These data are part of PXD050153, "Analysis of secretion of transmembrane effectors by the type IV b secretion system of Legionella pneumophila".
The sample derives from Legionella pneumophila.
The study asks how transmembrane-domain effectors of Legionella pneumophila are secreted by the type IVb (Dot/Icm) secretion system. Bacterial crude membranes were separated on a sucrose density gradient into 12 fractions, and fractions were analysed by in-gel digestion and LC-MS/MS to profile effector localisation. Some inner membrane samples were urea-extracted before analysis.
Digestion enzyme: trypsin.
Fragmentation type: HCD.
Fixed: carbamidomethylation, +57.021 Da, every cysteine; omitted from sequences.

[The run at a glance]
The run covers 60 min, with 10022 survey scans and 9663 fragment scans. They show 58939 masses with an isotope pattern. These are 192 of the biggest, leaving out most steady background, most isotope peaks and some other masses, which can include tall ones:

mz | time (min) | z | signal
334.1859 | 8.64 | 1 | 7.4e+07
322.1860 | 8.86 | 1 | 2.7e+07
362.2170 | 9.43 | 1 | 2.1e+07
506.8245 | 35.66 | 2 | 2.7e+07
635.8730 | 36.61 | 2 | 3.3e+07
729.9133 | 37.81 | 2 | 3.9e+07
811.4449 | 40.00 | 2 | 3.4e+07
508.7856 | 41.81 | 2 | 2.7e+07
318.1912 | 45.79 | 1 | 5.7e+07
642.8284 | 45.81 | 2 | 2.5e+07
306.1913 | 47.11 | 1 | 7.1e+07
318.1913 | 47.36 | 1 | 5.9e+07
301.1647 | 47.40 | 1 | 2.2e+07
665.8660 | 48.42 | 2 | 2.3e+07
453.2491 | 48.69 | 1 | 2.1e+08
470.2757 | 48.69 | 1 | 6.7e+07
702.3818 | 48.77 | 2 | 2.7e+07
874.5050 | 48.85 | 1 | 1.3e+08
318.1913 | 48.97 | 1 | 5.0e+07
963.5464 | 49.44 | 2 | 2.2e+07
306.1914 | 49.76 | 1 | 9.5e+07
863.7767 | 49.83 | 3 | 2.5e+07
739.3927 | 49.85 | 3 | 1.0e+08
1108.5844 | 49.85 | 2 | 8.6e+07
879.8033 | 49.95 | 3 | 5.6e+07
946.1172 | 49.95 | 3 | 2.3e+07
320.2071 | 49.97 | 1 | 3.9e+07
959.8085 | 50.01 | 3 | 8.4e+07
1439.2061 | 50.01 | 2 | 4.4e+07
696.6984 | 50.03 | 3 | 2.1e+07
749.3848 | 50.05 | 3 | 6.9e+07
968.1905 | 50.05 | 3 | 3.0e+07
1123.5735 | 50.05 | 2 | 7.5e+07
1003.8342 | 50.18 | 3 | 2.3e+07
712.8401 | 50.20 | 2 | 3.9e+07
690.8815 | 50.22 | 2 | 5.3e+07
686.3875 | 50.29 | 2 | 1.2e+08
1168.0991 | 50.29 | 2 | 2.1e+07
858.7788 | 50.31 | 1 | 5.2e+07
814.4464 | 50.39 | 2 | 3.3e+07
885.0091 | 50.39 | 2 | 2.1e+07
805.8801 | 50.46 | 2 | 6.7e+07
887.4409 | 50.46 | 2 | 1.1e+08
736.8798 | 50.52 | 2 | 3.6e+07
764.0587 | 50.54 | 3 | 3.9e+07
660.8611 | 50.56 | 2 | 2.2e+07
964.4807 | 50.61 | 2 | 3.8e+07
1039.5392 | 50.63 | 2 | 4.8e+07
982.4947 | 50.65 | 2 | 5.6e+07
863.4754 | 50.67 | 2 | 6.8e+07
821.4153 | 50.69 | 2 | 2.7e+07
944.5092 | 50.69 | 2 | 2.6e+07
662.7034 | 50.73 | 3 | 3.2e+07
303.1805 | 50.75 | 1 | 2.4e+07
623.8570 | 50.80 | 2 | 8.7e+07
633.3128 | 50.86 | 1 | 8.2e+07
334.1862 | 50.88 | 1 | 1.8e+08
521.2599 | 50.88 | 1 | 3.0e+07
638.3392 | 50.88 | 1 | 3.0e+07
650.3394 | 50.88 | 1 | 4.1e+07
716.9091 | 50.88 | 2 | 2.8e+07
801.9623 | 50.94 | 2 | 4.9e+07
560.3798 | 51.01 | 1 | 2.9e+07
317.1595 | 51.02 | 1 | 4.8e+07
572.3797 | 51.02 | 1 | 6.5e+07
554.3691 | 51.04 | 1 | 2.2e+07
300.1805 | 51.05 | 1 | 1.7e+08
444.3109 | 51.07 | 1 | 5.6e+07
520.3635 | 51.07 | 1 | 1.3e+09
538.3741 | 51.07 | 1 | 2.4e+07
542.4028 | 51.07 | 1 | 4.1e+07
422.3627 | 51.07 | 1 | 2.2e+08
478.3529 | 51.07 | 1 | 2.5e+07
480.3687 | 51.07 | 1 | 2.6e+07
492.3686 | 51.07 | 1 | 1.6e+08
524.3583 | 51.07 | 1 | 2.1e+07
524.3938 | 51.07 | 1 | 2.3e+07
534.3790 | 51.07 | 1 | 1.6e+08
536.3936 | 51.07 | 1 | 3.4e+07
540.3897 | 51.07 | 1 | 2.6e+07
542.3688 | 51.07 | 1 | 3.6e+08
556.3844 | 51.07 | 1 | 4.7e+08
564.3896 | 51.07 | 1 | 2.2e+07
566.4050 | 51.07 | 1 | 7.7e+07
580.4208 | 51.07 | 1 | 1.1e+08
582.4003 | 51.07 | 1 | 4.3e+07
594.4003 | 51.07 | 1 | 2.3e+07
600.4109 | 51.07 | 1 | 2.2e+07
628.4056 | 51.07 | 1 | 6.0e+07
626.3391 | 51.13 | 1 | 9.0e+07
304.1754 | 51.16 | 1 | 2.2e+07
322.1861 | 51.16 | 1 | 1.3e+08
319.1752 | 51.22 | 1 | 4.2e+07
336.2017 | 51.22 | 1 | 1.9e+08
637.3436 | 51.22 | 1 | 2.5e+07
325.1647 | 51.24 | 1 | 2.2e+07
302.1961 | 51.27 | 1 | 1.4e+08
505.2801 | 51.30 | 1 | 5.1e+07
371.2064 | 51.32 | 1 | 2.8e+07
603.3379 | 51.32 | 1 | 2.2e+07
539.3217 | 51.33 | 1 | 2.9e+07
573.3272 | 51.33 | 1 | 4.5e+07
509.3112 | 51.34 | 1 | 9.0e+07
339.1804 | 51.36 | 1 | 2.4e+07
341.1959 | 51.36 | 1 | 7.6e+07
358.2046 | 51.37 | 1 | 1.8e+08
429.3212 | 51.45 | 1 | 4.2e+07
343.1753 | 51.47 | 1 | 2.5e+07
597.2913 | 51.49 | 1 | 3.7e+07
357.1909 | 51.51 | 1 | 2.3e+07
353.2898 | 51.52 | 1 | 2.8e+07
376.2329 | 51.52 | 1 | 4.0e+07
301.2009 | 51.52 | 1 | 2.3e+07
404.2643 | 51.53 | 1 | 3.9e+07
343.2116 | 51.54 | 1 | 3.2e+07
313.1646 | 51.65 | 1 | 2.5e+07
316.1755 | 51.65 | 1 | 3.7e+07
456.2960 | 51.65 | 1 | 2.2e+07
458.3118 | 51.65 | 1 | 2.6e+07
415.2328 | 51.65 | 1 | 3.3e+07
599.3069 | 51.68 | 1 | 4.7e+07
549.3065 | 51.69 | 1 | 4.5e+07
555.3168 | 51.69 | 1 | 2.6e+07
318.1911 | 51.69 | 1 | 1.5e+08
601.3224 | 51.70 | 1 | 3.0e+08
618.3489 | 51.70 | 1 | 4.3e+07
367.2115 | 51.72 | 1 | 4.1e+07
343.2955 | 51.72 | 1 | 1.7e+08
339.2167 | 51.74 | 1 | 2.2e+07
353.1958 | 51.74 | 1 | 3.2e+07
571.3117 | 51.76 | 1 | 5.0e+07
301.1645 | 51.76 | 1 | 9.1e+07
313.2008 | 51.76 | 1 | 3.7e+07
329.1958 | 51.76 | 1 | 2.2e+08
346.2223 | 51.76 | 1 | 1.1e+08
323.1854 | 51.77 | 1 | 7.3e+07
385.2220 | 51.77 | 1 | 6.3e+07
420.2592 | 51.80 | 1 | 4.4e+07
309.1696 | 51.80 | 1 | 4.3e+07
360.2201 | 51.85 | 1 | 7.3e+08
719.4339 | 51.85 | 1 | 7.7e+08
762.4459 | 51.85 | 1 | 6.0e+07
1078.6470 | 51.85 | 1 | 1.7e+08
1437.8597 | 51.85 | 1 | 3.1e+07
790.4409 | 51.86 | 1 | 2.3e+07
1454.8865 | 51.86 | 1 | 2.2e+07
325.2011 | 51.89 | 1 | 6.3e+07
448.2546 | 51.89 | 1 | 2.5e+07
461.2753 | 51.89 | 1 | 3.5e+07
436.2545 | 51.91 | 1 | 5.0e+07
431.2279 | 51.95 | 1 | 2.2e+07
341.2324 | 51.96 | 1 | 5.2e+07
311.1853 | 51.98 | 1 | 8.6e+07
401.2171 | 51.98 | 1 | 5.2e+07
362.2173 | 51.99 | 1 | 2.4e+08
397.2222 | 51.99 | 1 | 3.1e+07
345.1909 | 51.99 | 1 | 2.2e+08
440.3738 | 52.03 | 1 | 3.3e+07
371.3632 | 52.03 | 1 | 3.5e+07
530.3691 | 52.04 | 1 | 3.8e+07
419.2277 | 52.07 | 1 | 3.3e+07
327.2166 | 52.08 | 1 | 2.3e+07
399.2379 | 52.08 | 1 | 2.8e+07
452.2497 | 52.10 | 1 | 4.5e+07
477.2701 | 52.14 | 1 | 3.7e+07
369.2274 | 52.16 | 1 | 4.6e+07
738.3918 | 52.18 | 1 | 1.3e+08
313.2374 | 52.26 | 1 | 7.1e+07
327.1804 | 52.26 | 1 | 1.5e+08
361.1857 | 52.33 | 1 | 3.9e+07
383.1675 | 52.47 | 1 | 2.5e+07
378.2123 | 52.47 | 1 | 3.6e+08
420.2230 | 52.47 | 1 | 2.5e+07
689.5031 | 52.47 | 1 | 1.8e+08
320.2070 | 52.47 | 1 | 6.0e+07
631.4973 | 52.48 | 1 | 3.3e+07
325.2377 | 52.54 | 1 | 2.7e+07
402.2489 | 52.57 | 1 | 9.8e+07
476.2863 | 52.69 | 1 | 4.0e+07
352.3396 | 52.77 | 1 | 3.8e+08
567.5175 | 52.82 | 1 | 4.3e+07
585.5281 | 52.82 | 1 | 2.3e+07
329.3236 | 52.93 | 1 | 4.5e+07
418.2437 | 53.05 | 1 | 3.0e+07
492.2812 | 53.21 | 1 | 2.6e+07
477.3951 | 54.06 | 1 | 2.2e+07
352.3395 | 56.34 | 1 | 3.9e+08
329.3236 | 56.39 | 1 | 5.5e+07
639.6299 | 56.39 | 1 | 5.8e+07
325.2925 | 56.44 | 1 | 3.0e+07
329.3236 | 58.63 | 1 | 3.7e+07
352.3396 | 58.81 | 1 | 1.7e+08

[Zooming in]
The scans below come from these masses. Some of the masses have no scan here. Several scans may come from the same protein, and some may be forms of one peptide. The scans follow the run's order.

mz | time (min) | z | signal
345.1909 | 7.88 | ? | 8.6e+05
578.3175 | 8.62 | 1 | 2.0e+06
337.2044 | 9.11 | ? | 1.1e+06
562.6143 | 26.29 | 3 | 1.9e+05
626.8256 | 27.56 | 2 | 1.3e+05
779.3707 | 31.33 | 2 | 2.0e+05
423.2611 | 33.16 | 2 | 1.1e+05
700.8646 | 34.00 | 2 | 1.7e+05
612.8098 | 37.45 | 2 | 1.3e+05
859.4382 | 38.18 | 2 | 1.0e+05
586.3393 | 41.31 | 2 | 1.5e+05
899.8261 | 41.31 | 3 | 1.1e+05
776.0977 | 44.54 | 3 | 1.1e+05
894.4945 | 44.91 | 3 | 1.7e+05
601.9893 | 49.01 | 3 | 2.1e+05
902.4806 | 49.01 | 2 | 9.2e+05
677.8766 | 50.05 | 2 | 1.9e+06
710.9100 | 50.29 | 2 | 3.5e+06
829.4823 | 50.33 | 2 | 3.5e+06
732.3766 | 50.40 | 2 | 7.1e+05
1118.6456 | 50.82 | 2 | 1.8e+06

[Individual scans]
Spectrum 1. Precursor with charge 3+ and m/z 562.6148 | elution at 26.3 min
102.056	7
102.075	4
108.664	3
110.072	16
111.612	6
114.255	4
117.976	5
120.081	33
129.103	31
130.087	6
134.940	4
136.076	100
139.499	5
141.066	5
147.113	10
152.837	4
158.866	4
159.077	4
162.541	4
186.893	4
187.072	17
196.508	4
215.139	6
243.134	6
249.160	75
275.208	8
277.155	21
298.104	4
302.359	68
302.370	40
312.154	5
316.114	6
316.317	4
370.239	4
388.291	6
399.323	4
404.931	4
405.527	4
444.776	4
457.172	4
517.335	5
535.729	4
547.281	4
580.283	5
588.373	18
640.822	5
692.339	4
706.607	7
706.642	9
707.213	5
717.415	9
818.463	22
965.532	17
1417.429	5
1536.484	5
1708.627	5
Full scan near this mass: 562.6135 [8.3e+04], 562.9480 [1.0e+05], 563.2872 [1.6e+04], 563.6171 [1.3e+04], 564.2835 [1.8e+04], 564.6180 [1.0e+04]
Peak assignments: {"y1": 147.113, "y2": 275.208, "y3": 388.291, "y4": 517.335, "y5": 588.373, "y6": 717.415, "y7": 818.463, "y8": 965.532, "y11^2": 640.822, "b2": 277.155, "y1-H2O": 129.103, "y1-NH3": 130.087, "a2": 249.160, "int(EG-CO)": 159.077, "int(EG)": 187.072, "int(LE-CO)": 215.139, "int(LE)": 243.134, "int(EGE-H2O)": 298.104, "int(EGE)": 316.114, "immonium E": 102.056, "immonium F": 120.081, "immonium Y": 136.076}
Sequences that fit:
#1 YLEGEEFTEAEIKK, firm, 99%
From: Elongation factor G (fusA, Q5ZYP6)

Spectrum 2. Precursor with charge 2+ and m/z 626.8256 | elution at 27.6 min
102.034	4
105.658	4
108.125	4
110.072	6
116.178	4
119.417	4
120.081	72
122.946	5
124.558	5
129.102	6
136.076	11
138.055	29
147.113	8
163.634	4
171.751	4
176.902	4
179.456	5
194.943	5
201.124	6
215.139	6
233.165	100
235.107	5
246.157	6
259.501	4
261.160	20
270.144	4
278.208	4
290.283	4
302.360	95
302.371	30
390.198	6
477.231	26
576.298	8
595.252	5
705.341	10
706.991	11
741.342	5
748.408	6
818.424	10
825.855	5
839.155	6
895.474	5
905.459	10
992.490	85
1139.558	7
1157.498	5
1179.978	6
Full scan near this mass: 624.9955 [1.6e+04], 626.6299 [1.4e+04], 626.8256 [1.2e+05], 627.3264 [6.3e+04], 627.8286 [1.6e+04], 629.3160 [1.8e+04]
Peak assignments: {"y1": 147.113, "y3": 390.198, "y4": 477.231, "y5": 576.298, "y6": 705.341, "y7": 818.424, "y8": 905.459, "y9": 992.490, "y10": 1139.558, "b2": 261.160, "y1-H2O": 129.102, "a2": 233.165, "int(SL)": 201.124, "int(FS)": 235.107, "immonium F": 120.081}
Sequences that fit:
#1 LFSSLEVSNEK, firm, 99%
From: NAD-dependent dehydratase (C3928_04530, A0A2S6F1M9)

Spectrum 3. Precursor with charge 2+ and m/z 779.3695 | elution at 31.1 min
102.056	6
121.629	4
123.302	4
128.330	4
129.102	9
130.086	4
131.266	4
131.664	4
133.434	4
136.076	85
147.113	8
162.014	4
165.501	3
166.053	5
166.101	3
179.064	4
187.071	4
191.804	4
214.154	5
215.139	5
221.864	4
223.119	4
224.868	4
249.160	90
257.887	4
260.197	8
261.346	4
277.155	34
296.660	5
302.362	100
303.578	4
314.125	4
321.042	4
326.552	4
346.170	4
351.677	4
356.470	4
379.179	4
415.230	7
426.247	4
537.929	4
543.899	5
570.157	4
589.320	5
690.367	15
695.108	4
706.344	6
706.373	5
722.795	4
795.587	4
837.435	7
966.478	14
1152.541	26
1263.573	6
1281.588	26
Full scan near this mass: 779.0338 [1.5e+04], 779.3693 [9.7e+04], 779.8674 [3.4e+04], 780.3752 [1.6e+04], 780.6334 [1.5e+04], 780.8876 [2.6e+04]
Against scan 1, this peptide measures about 128.10 Da lighter. Recurring here: that scan's b2 and y1. Shifted by that mass: that scan's y3 to 260.197 (y2 here), y6 to 589.320 (y5 here), y7 to 690.367 (y6 here), y8 to 837.435 (y7 here).
Peak assignments: {"y1": 147.113, "y2": 260.197, "y5": 589.320, "y6": 690.367, "y7": 837.435, "y8": 966.478, "y10": 1152.541, "y11": 1281.588, "b2": 277.155, "y1-H2O": 129.102, "y1-NH3": 130.086, "y11-H2O": 1263.573, "a2": 249.160, "int(EG)": 187.071, "immonium E": 102.056, "immonium Y": 136.076}
Sequences that fit:
#1 YLEGEEFTEAEIK, firm, 99%
From: Elongation factor G (fusA, Q5ZYP6)

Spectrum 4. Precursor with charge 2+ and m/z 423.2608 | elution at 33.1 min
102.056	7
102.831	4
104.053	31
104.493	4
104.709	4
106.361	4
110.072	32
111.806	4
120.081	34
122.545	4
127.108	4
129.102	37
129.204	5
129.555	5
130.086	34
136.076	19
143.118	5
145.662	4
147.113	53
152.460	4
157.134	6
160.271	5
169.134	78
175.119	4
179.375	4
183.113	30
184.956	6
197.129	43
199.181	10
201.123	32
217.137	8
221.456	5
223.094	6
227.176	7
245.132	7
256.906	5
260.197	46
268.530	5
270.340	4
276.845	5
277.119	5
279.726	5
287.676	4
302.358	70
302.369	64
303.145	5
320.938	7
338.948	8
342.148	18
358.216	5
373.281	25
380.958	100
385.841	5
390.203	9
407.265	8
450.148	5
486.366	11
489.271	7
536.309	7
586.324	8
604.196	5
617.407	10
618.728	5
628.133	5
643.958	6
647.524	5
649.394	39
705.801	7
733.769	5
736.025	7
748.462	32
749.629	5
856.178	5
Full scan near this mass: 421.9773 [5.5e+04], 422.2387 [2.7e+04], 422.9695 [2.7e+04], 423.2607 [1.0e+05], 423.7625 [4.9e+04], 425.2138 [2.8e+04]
Peak assignments: {"y1": 147.113, "y2": 260.197, "y3": 407.265, "y4": 536.309, "y5": 649.394, "y6": 748.462, "b2": 197.129, "b5": 586.324, "y1-H2O": 129.102, "y1-NH3": 130.086, "a2": 169.134, "int(IEF)": 390.203, "int(VIEF)": 489.271, "immonium E": 102.056, "immonium F": 120.081}
Sequences that fit:
#1 PVIEFIK, firm, 99%
From: Small ribosomal subunit protein uS8 (rpsH, Q5ZYM9)

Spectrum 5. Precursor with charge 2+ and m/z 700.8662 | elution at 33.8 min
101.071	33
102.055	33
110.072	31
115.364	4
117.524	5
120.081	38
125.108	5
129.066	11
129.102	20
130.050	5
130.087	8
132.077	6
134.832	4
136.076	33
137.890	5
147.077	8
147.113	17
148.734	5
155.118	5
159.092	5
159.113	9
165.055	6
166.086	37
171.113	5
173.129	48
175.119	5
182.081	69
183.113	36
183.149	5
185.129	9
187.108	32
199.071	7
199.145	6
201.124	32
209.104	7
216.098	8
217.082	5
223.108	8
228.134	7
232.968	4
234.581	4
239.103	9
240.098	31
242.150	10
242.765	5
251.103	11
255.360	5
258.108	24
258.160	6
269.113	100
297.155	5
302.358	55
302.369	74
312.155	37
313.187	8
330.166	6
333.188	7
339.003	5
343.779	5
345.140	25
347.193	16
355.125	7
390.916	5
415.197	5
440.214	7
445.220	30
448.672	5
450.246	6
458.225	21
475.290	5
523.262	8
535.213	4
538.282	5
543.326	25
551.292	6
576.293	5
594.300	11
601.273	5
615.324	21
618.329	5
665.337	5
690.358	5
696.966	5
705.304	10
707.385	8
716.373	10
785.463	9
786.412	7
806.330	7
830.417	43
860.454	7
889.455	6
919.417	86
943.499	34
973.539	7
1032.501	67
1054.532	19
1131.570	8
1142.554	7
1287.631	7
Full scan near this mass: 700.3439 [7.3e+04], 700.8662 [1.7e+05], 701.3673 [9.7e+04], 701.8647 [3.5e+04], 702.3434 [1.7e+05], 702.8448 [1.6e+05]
Peak assignments: {"y1": 166.086, "y4": 445.220, "y6": 615.324, "y7": 716.373, "y8": 830.417, "y9": 943.499, "y12": 1287.631, "b2": 201.124, "b3": 330.166, "b4": 458.225, "b12^2": 618.329, "y10-NH3": 1054.532, "b2-H2O": 183.113, "b3-H2O": 312.155, "b4-H2O": 440.214, "b10-H2O^2": 538.282, "a2": 173.129, "int(SEQ)": 345.140, "immonium Q": 101.071, "immonium E": 102.055, "immonium H": 110.072, "immonium F": 120.081}
Sequences that fit:
#1 LSEQLNTGLHAAF, firm, 99%
From: DNA-directed RNA polymerase subunit beta (rpoB, Q5ZYQ0)

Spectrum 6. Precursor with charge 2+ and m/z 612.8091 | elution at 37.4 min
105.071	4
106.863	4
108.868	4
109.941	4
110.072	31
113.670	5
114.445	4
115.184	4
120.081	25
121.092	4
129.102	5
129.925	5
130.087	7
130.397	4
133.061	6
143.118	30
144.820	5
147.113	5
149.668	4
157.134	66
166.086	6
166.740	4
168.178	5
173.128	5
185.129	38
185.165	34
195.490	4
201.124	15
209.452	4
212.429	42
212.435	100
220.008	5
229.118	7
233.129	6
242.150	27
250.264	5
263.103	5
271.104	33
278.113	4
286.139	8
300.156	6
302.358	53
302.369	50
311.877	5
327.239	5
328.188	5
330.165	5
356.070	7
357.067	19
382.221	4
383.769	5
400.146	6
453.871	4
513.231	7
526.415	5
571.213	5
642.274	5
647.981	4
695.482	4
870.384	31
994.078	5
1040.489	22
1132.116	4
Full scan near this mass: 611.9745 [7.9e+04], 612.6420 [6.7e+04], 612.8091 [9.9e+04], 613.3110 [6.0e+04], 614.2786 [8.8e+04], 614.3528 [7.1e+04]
Peak assignments: {"y2": 271.104, "y3": 400.146, "y4": 513.231, "y5": 642.274, "y7": 870.384, "y9": 1040.489, "b2": 185.129, "b3": 242.150, "a2": 157.134, "int(GID)": 286.139, "immonium H": 110.072}
Sequences that fit:
#1 ALGIDIELEHD, firm, 99%
From: DNA-directed RNA polymerase subunit beta (rpoB, Q5ZYQ0)

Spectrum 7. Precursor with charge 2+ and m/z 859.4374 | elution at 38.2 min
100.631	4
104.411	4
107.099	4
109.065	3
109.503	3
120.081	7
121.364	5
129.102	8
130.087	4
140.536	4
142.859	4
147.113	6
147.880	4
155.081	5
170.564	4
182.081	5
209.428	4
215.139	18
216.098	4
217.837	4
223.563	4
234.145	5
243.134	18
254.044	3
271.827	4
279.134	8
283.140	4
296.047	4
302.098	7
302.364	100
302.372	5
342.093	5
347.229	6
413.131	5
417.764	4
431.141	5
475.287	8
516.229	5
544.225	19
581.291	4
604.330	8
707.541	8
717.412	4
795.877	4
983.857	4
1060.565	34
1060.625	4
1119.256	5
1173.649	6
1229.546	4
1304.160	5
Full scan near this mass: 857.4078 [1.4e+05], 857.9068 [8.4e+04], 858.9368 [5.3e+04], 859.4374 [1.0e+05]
Peak assignments: {"y1": 147.113, "y2": 234.145, "y3": 347.229, "y4": 475.287, "y5": 604.330, "y6": 717.412, "y9": 1060.565, "y10": 1173.649, "b2": 243.134, "b5": 544.225, "y1-H2O": 129.102, "y1-NH3": 130.087, "a2": 215.139, "a5": 516.229, "int(DDA)": 302.098, "int(EDDA)": 431.141}
Sequences that fit:
#1 IEDDAISQQLEQLSK with an M+1 precursor, firm, 99%
From: DNA-directed RNA polymerase subunit beta (rpoB, Q5ZYQ0)

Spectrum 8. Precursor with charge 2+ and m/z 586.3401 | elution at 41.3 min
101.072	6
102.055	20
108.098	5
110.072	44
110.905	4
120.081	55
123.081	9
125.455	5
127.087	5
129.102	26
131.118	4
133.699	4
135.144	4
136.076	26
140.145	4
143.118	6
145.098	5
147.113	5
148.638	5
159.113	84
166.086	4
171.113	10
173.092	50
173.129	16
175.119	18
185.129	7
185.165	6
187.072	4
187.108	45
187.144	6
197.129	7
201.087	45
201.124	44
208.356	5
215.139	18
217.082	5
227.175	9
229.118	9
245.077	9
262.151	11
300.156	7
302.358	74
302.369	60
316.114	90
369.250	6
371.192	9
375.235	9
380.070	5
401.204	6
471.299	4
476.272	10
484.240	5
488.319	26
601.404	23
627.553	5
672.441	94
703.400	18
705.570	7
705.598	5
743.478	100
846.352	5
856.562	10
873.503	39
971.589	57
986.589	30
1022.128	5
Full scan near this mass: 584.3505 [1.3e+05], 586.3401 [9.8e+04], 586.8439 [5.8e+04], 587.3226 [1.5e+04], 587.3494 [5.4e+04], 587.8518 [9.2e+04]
Peak assignments: {"y1": 175.119, "y2": 262.151, "y3": 375.235, "y4": 488.319, "y5": 601.404, "y6": 672.441, "y7": 743.478, "y8": 856.562, "y9": 971.589, "b2": 201.087, "b3": 316.114, "a2": 173.092, "int(DIA)": 300.156, "int(IAAL)": 369.250, "int(DIAA)": 371.192, "immonium E": 102.055}
Sequences that fit:
#1 AEDIAALIISR, firm, 99%
From: Putative phosphate transport regulator (NCTC12000_00718, A0A129EV21)

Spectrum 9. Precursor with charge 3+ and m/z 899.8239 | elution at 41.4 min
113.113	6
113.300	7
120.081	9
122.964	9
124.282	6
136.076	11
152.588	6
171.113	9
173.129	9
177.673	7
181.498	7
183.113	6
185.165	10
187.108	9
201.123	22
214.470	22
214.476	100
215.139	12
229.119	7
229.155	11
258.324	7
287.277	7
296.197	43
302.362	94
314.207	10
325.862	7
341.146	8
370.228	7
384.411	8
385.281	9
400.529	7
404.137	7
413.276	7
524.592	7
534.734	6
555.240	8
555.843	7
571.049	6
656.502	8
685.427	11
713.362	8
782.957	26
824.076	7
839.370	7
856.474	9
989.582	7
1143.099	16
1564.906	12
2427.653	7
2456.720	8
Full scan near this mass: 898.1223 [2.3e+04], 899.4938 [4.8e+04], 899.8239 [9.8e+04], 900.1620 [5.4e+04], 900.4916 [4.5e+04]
Peak assignments: {"y7": 685.427, "y15": 1564.906, "y15^2": 782.957, "y16^2": 856.474, "b2": 201.123, "b3": 314.207, "b4": 413.276, "b2-H2O": 183.113, "b3-H2O": 296.197, "a2": 173.129, "a4": 385.281, "int(PQD)": 341.146}
Sequences that fit:
#1 LSLVESENLM[Oxidation]PQDLINAKPVSAAIK with an M+1 precursor, tentative, 60%
#2 LSLVESEN[Deamidated]LM[Oxidation]PQDLINAKPVSAAIK, speculative, 30%
The 1 Da shift has two readings: isotope or deamidation.
From: DNA-directed RNA polymerase subunit beta (rpoB, Q5ZYQ0)

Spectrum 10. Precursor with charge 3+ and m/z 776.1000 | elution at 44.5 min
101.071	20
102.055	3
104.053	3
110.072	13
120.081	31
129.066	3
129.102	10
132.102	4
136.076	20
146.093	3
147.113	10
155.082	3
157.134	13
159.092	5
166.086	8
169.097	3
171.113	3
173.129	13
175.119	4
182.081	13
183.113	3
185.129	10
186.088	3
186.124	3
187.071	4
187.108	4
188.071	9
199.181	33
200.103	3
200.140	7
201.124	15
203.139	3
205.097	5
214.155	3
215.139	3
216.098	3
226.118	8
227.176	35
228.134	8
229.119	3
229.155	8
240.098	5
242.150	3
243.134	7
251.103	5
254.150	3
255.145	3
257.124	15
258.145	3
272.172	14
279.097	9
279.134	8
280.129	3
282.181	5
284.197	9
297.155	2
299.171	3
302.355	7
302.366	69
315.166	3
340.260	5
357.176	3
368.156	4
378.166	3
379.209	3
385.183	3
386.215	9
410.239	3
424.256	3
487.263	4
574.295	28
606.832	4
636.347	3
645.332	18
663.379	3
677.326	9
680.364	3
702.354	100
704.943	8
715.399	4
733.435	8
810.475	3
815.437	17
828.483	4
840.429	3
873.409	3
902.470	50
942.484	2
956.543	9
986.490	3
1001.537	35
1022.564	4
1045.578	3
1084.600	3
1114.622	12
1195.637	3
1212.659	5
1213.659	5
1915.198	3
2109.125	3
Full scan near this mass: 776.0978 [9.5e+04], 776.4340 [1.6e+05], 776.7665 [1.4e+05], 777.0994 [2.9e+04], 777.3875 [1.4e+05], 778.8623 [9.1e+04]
Peak assignments: {"y1": 175.119, "y2": 272.172, "y3": 386.215, "y4": 487.263, "y5": 574.295, "y6": 645.332, "y7": 702.354, "y8": 815.437, "y9": 902.470, "y10": 1001.537, "y11": 1114.622, "b2": 227.176, "b3": 340.260, "b7": 715.399, "b8": 828.483, "b9": 956.543, "b10": 1084.600, "b11": 1212.659, "y2-NH3": 255.145, "b8-H2O": 810.475, "b11-NH3": 1195.637, "a2": 199.181, "int(GA)": 129.066, "int(VS-H2O)": 169.097, "int(IG)": 171.113, "int(SL-CO)": 173.129, "int(SL-H2O)": 183.113, "int(VS)": 187.108, "int(IN-CO)": 200.140, "int(SL)": 201.124, "int(LQ-CO)": 214.155, "int(TN)": 216.098, "int(IN)": 228.134, "int(LQ)": 242.150, "int(QQ)": 257.124, "int(SIG)": 258.145, "int(INS-H2O)": 297.155, "int(INS)": 315.166, "int(QQQ)": 385.183, "immonium Q": 101.071, "b11+i": 1213.659}
Sequences that fit:
#1 LIINSSSLQQQIVSIGASTNPR, firm, 99%
From: LPS-assembly lipoprotein LptE (lptE, A0A2S6EZ63)

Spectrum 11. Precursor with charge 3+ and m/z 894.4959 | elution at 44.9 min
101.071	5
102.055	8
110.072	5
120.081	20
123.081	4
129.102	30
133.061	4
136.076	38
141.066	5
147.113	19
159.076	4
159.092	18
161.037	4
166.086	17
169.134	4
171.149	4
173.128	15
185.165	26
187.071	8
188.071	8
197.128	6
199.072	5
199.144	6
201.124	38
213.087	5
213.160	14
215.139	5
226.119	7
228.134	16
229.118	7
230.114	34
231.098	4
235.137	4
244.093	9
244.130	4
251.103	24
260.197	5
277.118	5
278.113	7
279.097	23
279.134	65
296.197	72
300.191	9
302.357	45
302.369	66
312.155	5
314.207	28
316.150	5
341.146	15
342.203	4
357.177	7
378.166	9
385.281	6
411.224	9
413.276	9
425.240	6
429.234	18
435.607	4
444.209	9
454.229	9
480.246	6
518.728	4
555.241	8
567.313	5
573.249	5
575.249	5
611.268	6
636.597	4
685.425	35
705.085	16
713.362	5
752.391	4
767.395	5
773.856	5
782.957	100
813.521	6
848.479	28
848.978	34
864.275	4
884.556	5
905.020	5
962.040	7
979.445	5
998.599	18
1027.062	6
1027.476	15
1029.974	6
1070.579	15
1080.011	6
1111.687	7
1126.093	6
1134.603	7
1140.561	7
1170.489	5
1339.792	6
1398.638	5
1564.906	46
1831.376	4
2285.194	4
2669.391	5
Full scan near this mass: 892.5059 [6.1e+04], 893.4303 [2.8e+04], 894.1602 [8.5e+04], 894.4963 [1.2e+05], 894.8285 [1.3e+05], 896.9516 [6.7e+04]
Peak assignments: {"y1": 147.113, "y2": 260.197, "y7": 685.425, "y8": 813.521, "y9": 884.556, "y10": 998.599, "y11": 1111.687, "y13": 1339.792, "y15": 1564.906, "y15^2": 782.957, "y16^2": 848.479, "y17^2": 905.020, "y18^2": 962.040, "y21^2": 1134.603, "b2": 201.124, "b3": 314.207, "b4": 413.276, "y1-H2O": 129.102, "y21-NH3^2": 1126.093, "b3-H2O": 296.197, "a2": 173.128, "a4": 385.281, "int(SAA)": 230.114, "int(SLV)": 300.191, "int(VES)": 316.150, "int(PQD)": 341.146, "int(LVE)": 342.203, "int(ENL)": 357.177, "int(SLVE)": 429.234, "int(SENL)": 444.209, "int(PQDL)": 454.229, "int(PQDLI)": 567.313, "immonium Q": 101.071, "immonium E": 102.055, "y16^2+i": 848.978}
Sequences that fit:
#1 LSLVESENLMPQDLINAKPVSAAIK with an M+1 precursor, firm, 98%
From: DNA-directed RNA polymerase subunit beta (rpoB, Q5ZYQ0)

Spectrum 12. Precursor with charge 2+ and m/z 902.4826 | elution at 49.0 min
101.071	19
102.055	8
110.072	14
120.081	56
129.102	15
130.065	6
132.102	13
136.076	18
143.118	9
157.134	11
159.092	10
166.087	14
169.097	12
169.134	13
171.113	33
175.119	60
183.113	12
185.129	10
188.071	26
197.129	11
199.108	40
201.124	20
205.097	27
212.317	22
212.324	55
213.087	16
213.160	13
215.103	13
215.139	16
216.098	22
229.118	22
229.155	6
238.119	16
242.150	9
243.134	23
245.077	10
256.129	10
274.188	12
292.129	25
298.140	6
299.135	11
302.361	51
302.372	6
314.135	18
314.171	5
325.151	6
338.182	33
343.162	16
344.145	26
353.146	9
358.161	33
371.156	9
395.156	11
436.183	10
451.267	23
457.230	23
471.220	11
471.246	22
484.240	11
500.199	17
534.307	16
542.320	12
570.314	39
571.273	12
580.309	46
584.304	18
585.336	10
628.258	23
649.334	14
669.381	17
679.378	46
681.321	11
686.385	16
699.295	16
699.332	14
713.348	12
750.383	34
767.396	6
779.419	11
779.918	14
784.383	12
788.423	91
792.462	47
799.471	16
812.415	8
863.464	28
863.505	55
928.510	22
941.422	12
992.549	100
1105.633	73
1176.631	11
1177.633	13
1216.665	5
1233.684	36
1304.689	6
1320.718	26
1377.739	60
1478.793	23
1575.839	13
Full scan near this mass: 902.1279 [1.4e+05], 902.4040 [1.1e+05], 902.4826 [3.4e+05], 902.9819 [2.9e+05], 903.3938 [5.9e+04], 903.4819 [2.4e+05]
Peak assignments: {"y1": 175.119, "y2": 338.182, "y3": 451.267, "y4": 580.309, "y5": 679.378, "y6": 792.462, "y7": 863.505, "y8": 992.549, "y9": 1105.633, "y10": 1233.684, "y11": 1320.718, "y12": 1377.739, "y13": 1478.793, "y14": 1575.839, "y14^2": 788.423, "b2": 229.118, "b5": 484.240, "b6": 571.273, "b7": 699.332, "b8": 812.415, "y10-NH3": 1216.665, "y14-H2O^2": 779.419, "b7-H2O": 681.321, "a2": 201.124, "int(AL-CO)": 157.134, "int(PT-CO)": 171.113, "int(AL)": 185.129, "int(PT)": 199.108, "int(DP)": 213.087, "int(LV)": 213.160, "int(LE-CO)": 215.139, "int(SQ)": 216.098, "int(PTG-H2O)": 238.119, "int(QL)": 242.150, "int(LE)": 243.134, "int(PTG)": 256.129, "int(DPT)": 314.135, "int(LEA)": 314.171, "int(PTGS)": 343.162, "int(DPTG)": 371.156, "int(PTGSQ)": 471.220, "int(PTGSQL)": 584.304, "immonium Q": 101.071, "immonium E": 102.055, "immonium Y": 136.076, "y14-H2O^2+i": 779.918}
Sequences that fit:
#1 IDPTGSQLEALVEIYR, firm, 99%
From: DNA-directed RNA polymerase subunit beta (rpoB, Q5ZYQ0)

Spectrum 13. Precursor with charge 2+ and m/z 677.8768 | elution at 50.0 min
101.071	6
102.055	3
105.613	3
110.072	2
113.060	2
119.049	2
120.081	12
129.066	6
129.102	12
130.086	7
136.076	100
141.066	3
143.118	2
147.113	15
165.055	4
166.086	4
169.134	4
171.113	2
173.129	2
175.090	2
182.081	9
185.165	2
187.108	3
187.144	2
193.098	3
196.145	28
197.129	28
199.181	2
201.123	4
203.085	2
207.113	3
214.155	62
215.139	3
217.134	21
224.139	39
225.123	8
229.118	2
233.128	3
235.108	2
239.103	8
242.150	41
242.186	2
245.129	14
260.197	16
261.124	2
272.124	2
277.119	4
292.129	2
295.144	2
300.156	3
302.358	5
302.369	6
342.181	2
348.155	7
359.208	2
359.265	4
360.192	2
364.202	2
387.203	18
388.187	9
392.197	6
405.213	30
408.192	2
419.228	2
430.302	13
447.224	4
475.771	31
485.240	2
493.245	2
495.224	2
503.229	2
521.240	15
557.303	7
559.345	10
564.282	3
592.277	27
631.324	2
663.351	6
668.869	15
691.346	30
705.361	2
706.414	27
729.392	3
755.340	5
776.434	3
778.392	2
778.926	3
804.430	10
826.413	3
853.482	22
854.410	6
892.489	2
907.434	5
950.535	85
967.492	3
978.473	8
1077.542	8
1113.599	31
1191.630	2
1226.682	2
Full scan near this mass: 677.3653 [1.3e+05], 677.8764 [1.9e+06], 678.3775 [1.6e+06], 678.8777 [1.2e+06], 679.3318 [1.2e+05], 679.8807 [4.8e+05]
Peak assignments: {"y1": 147.113, "y2": 260.197, "y3": 359.265, "y4": 430.302, "y5": 559.345, "y6": 706.414, "y7": 853.482, "y8": 950.535, "y8^2": 475.771, "y9": 1113.599, "y9^2": 557.303, "y10": 1226.682, "b2": 242.150, "b3": 405.213, "y1-H2O": 129.102, "y1-NH3": 130.086, "y2-H2O": 242.186, "b2-H2O": 224.139, "b2-NH3": 225.123, "b3-H2O": 387.203, "b3-NH3": 388.187, "b4-NH3": 485.240, "b5-H2O": 631.324, "b6-H2O": 778.392, "b7-H2O": 907.434, "b8-H2O": 978.473, "b9-H2O": 1077.542, "a1": 101.071, "a2": 214.155, "prec-H2O^2": 668.869, "int(AV-CO)": 143.118, "int(AV)": 171.113, "int(PF-CO)": 217.134, "int(YP-CO)": 233.128, "int(PF)": 245.129, "int(YP)": 261.124, "int(FE)": 277.119, "int(FF)": 295.144, "int(EAV)": 300.156, "int(FEA)": 348.155, "int(PFF)": 392.197, "int(YPF)": 408.192, "int(FEAV)": 447.224, "int(FFEA)": 495.224, "int(PFFE)": 521.240, "int(PFFEA)": 592.277, "int(PFFEAV)": 691.346, "immonium E": 102.055, "immonium F": 120.081, "immonium Y": 136.076}
Sequences that fit:
#1 QLYPFFEAVLK, firm, 99%
From: Putative phosphate transport regulator (NCTC12000_00718, A0A129EV21)

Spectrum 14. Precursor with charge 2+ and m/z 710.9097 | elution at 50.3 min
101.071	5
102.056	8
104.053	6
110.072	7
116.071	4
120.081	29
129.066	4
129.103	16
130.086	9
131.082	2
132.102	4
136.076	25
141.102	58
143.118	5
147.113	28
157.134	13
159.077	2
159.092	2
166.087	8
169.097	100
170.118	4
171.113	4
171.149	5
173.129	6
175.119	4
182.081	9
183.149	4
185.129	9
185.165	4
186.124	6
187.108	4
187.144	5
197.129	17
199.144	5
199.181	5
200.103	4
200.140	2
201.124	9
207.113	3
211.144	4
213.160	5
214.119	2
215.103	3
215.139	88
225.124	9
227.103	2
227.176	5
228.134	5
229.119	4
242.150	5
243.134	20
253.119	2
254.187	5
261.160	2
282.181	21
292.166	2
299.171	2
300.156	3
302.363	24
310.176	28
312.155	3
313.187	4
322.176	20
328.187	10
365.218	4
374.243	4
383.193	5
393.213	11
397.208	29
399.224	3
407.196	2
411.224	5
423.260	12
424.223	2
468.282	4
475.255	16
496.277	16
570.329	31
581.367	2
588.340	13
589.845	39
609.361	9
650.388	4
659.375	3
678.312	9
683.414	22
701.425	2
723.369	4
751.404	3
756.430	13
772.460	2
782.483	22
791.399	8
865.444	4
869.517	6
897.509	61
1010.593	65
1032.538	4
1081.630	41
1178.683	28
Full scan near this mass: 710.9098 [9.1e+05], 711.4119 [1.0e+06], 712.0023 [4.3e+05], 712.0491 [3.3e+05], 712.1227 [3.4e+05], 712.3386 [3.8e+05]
Peak assignments: {"y1": 147.113, "y2": 310.176, "y3": 423.260, "y4": 570.329, "y5": 683.414, "y6": 782.483, "y7": 897.509, "y8": 1010.593, "y9": 1081.630, "y10": 1178.683, "y10^2": 589.845, "b2": 243.134, "b4": 411.224, "y1-H2O": 129.103, "y1-NH3": 130.086, "y2-H2O": 292.166, "b2-H2O": 225.124, "b3-H2O": 322.176, "b4-H2O": 393.213, "a1": 102.056, "a2": 215.139, "int(PA-CO)": 141.102, "int(AI-CO)": 157.134, "int(PA)": 169.097, "int(LP-CO)": 183.149, "int(AI)": 185.129, "int(VI-CO)": 185.165, "int(DV-CO)": 187.108, "int(ID-CO)": 201.124, "int(LP)": 211.144, "int(VI)": 213.160, "int(DV)": 215.103, "int(ID)": 229.119, "int(IF)": 261.160, "int(LPA)": 282.181, "int(AID)": 300.156, "int(IDV)": 328.187, "int(IFL)": 374.243, "int(PAID)": 397.208, "int(AIDV)": 399.224, "int(FLY)": 424.223, "int(DVIF)": 475.255, "int(PAIDV)": 496.277, "int(PAIDVI)": 609.361, "immonium F": 120.081, "immonium Y": 136.076}
Sequences that fit:
#1 ELPAIDVIFLYK, firm, 99%
From: Putative phosphate transport regulator (NCTC12000_00718, A0A129EV21)

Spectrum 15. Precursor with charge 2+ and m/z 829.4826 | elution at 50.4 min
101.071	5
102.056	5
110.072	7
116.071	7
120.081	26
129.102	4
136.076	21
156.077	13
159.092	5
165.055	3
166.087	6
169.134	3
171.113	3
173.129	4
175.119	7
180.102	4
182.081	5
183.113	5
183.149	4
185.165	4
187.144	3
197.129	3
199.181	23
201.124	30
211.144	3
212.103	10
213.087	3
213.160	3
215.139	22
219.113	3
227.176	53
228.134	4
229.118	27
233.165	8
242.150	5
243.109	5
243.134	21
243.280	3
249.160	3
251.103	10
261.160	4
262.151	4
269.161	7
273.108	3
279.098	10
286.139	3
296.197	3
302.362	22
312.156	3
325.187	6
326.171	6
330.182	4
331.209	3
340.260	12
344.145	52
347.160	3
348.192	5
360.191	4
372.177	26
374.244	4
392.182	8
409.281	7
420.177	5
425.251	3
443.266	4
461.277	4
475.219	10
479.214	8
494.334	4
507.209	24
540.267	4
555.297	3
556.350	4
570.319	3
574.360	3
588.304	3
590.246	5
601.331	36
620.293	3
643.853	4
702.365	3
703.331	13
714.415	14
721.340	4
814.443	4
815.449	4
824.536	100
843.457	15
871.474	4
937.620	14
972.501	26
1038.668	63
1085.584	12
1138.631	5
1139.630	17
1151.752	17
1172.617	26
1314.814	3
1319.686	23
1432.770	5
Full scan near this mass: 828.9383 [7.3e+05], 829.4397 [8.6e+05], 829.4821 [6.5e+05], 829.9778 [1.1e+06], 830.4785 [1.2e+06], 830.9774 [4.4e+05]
Peak assignments: {"y1": 175.119, "y3": 331.209, "y8": 824.536, "y9": 937.620, "y10": 1038.668, "y11": 1151.752, "y12": 1314.814, "b2": 229.118, "b3": 344.145, "b4": 507.209, "b5": 620.293, "b6": 721.340, "b6-H2O": 703.331, "a2": 201.124, "a4": 479.214, "int(IDY)": 392.182, "int(PAIVI)": 494.334, "immonium Y": 136.076}
Sequences that fit:
#1 DIDYITIPAIVIVGR, firm, 99%
From: CDP-diacylglycerol--glycerol-3-phosphate 3-phosphatidyltransferase (pgsA, A0AAN5T222)

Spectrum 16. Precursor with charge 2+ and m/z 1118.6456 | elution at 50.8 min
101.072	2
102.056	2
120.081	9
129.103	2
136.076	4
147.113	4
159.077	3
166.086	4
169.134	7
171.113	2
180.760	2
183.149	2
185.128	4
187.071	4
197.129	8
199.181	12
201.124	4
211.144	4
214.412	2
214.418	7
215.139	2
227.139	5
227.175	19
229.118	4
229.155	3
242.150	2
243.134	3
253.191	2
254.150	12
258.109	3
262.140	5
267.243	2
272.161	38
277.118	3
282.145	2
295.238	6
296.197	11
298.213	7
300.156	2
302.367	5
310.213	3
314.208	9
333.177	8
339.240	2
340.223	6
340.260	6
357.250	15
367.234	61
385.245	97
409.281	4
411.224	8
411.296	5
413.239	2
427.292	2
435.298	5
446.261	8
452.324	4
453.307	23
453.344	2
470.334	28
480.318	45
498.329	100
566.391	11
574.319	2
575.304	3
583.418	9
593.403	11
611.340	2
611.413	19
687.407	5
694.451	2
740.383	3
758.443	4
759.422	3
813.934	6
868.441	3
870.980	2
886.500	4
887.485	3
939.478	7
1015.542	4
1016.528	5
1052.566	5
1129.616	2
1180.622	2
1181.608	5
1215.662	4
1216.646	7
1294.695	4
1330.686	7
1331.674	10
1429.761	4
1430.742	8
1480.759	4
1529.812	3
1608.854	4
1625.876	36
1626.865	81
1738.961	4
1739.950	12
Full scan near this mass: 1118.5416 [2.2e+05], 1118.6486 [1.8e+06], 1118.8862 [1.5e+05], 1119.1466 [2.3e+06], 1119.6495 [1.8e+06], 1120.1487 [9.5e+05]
Peak assignments: {"y1": 147.113, "y2": 262.140, "y3": 333.177, "y4": 446.261, "y5": 574.319, "y6": 687.407, "y7": 758.443, "y8": 886.500, "y9": 1015.542, "y11": 1215.662, "y12": 1330.686, "y13": 1429.761, "y15": 1625.876, "y16": 1738.961, "b2": 227.175, "b3": 314.208, "b4": 385.245, "b5": 498.329, "b6": 611.413, "y1-H2O": 129.103, "y15-NH3": 1608.854, "b3-H2O": 296.197, "b4-H2O": 367.234, "b5-H2O": 480.318, "b6-H2O": 593.403, "a2": 199.181, "a4": 357.250, "a5": 470.334, "a6": 583.418, "int(SA)": 159.077, "int(PV-CO)": 169.134, "int(LP-CO)": 183.149, "int(AL)": 185.128, "int(AD)": 187.071, "int(PV)": 197.129, "int(IS)": 201.124, "int(LP)": 211.144, "int(LE-CO)": 215.139, "int(LQ)": 242.150, "int(LE)": 243.134, "int(ISA-H2O)": 254.150, "int(EQ)": 258.109, "int(ISA)": 272.161, "int(ALL)": 298.213, "int(LAD)": 300.156, "int(LPV)": 310.213, "int(LPVV)": 409.281, "int(PVVD)": 411.224, "int(PVVDSL)": 611.340, "immonium Q": 101.072, "immonium E": 102.056}
Sequences that fit:
#1 LISALLPVVDSLEQALQLADK, firm, 99%
From: Protein GrpE (grpE, O32481)

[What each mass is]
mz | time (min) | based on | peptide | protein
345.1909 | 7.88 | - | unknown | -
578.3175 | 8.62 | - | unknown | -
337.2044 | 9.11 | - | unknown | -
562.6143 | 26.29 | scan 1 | YLEGEEFTEAEIKK | fusA
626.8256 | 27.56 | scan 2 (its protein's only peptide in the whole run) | LFSSLEVSNEK | NAD-dependent dehydratase (A0A2S6F1M9) (rests on one peptide)
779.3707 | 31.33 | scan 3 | YLEGEEFTEAEIK | fusA
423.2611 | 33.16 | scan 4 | PVIEFIK | rpsH
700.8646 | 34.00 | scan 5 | LSEQLNTGLHAAF | rpoB
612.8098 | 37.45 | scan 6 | ALGIDIELEHD | rpoB
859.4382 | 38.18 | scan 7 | IEDDAISQQLEQLSK with an M+1 precursor | rpoB
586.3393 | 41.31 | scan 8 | AEDIAALIISR | Putative phosphate transport regulator (A0A129EV21)
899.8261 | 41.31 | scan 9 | LSLVESENLM[Oxidation]PQDLINAKPVSAAIK with an M+1 precursor (uncertain) | rpoB
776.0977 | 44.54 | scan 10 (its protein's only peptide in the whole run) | LIINSSSLQQQIVSIGASTNPR | lptE (rests on one peptide)
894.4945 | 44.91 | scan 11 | LSLVESENLMPQDLINAKPVSAAIK with an M+1 precursor | rpoB
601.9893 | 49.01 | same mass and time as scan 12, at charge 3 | IDPTGSQLEALVEIYR | rpoB
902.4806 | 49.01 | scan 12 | IDPTGSQLEALVEIYR | rpoB
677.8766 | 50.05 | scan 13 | QLYPFFEAVLK | Putative phosphate transport regulator (A0A129EV21)
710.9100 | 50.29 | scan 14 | ELPAIDVIFLYK | Putative phosphate transport regulator (A0A129EV21)
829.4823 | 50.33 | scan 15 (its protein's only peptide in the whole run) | DIDYITIPAIVIVGR | pgsA (rests on one peptide)
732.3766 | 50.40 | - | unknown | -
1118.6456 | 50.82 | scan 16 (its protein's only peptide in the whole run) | LISALLPVVDSLEQALQLADK | grpE (rests on one peptide)

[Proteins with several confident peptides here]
- Scans 1 and 3: 2 peptides of Elongation factor G (fusA, Q5ZYP6). These scans cover residues 235-248 of its 694 residues.
- Scans 5, 6, 7, 9, 11 and 12: 5 peptides of DNA-directed RNA polymerase subunit beta (rpoB, Q5ZYQ0). These scans cover residues 52-64, 368-383, 494-518, 1030-1044 and 1358-1368 of its 1368 residues.
- Scans 8, 13 and 14: 3 peptides of Putative phosphate transport regulator (NCTC12000_00718, A0A129EV21). These scans cover residues 29-39, 97-107 and 187-198 of its 223 residues.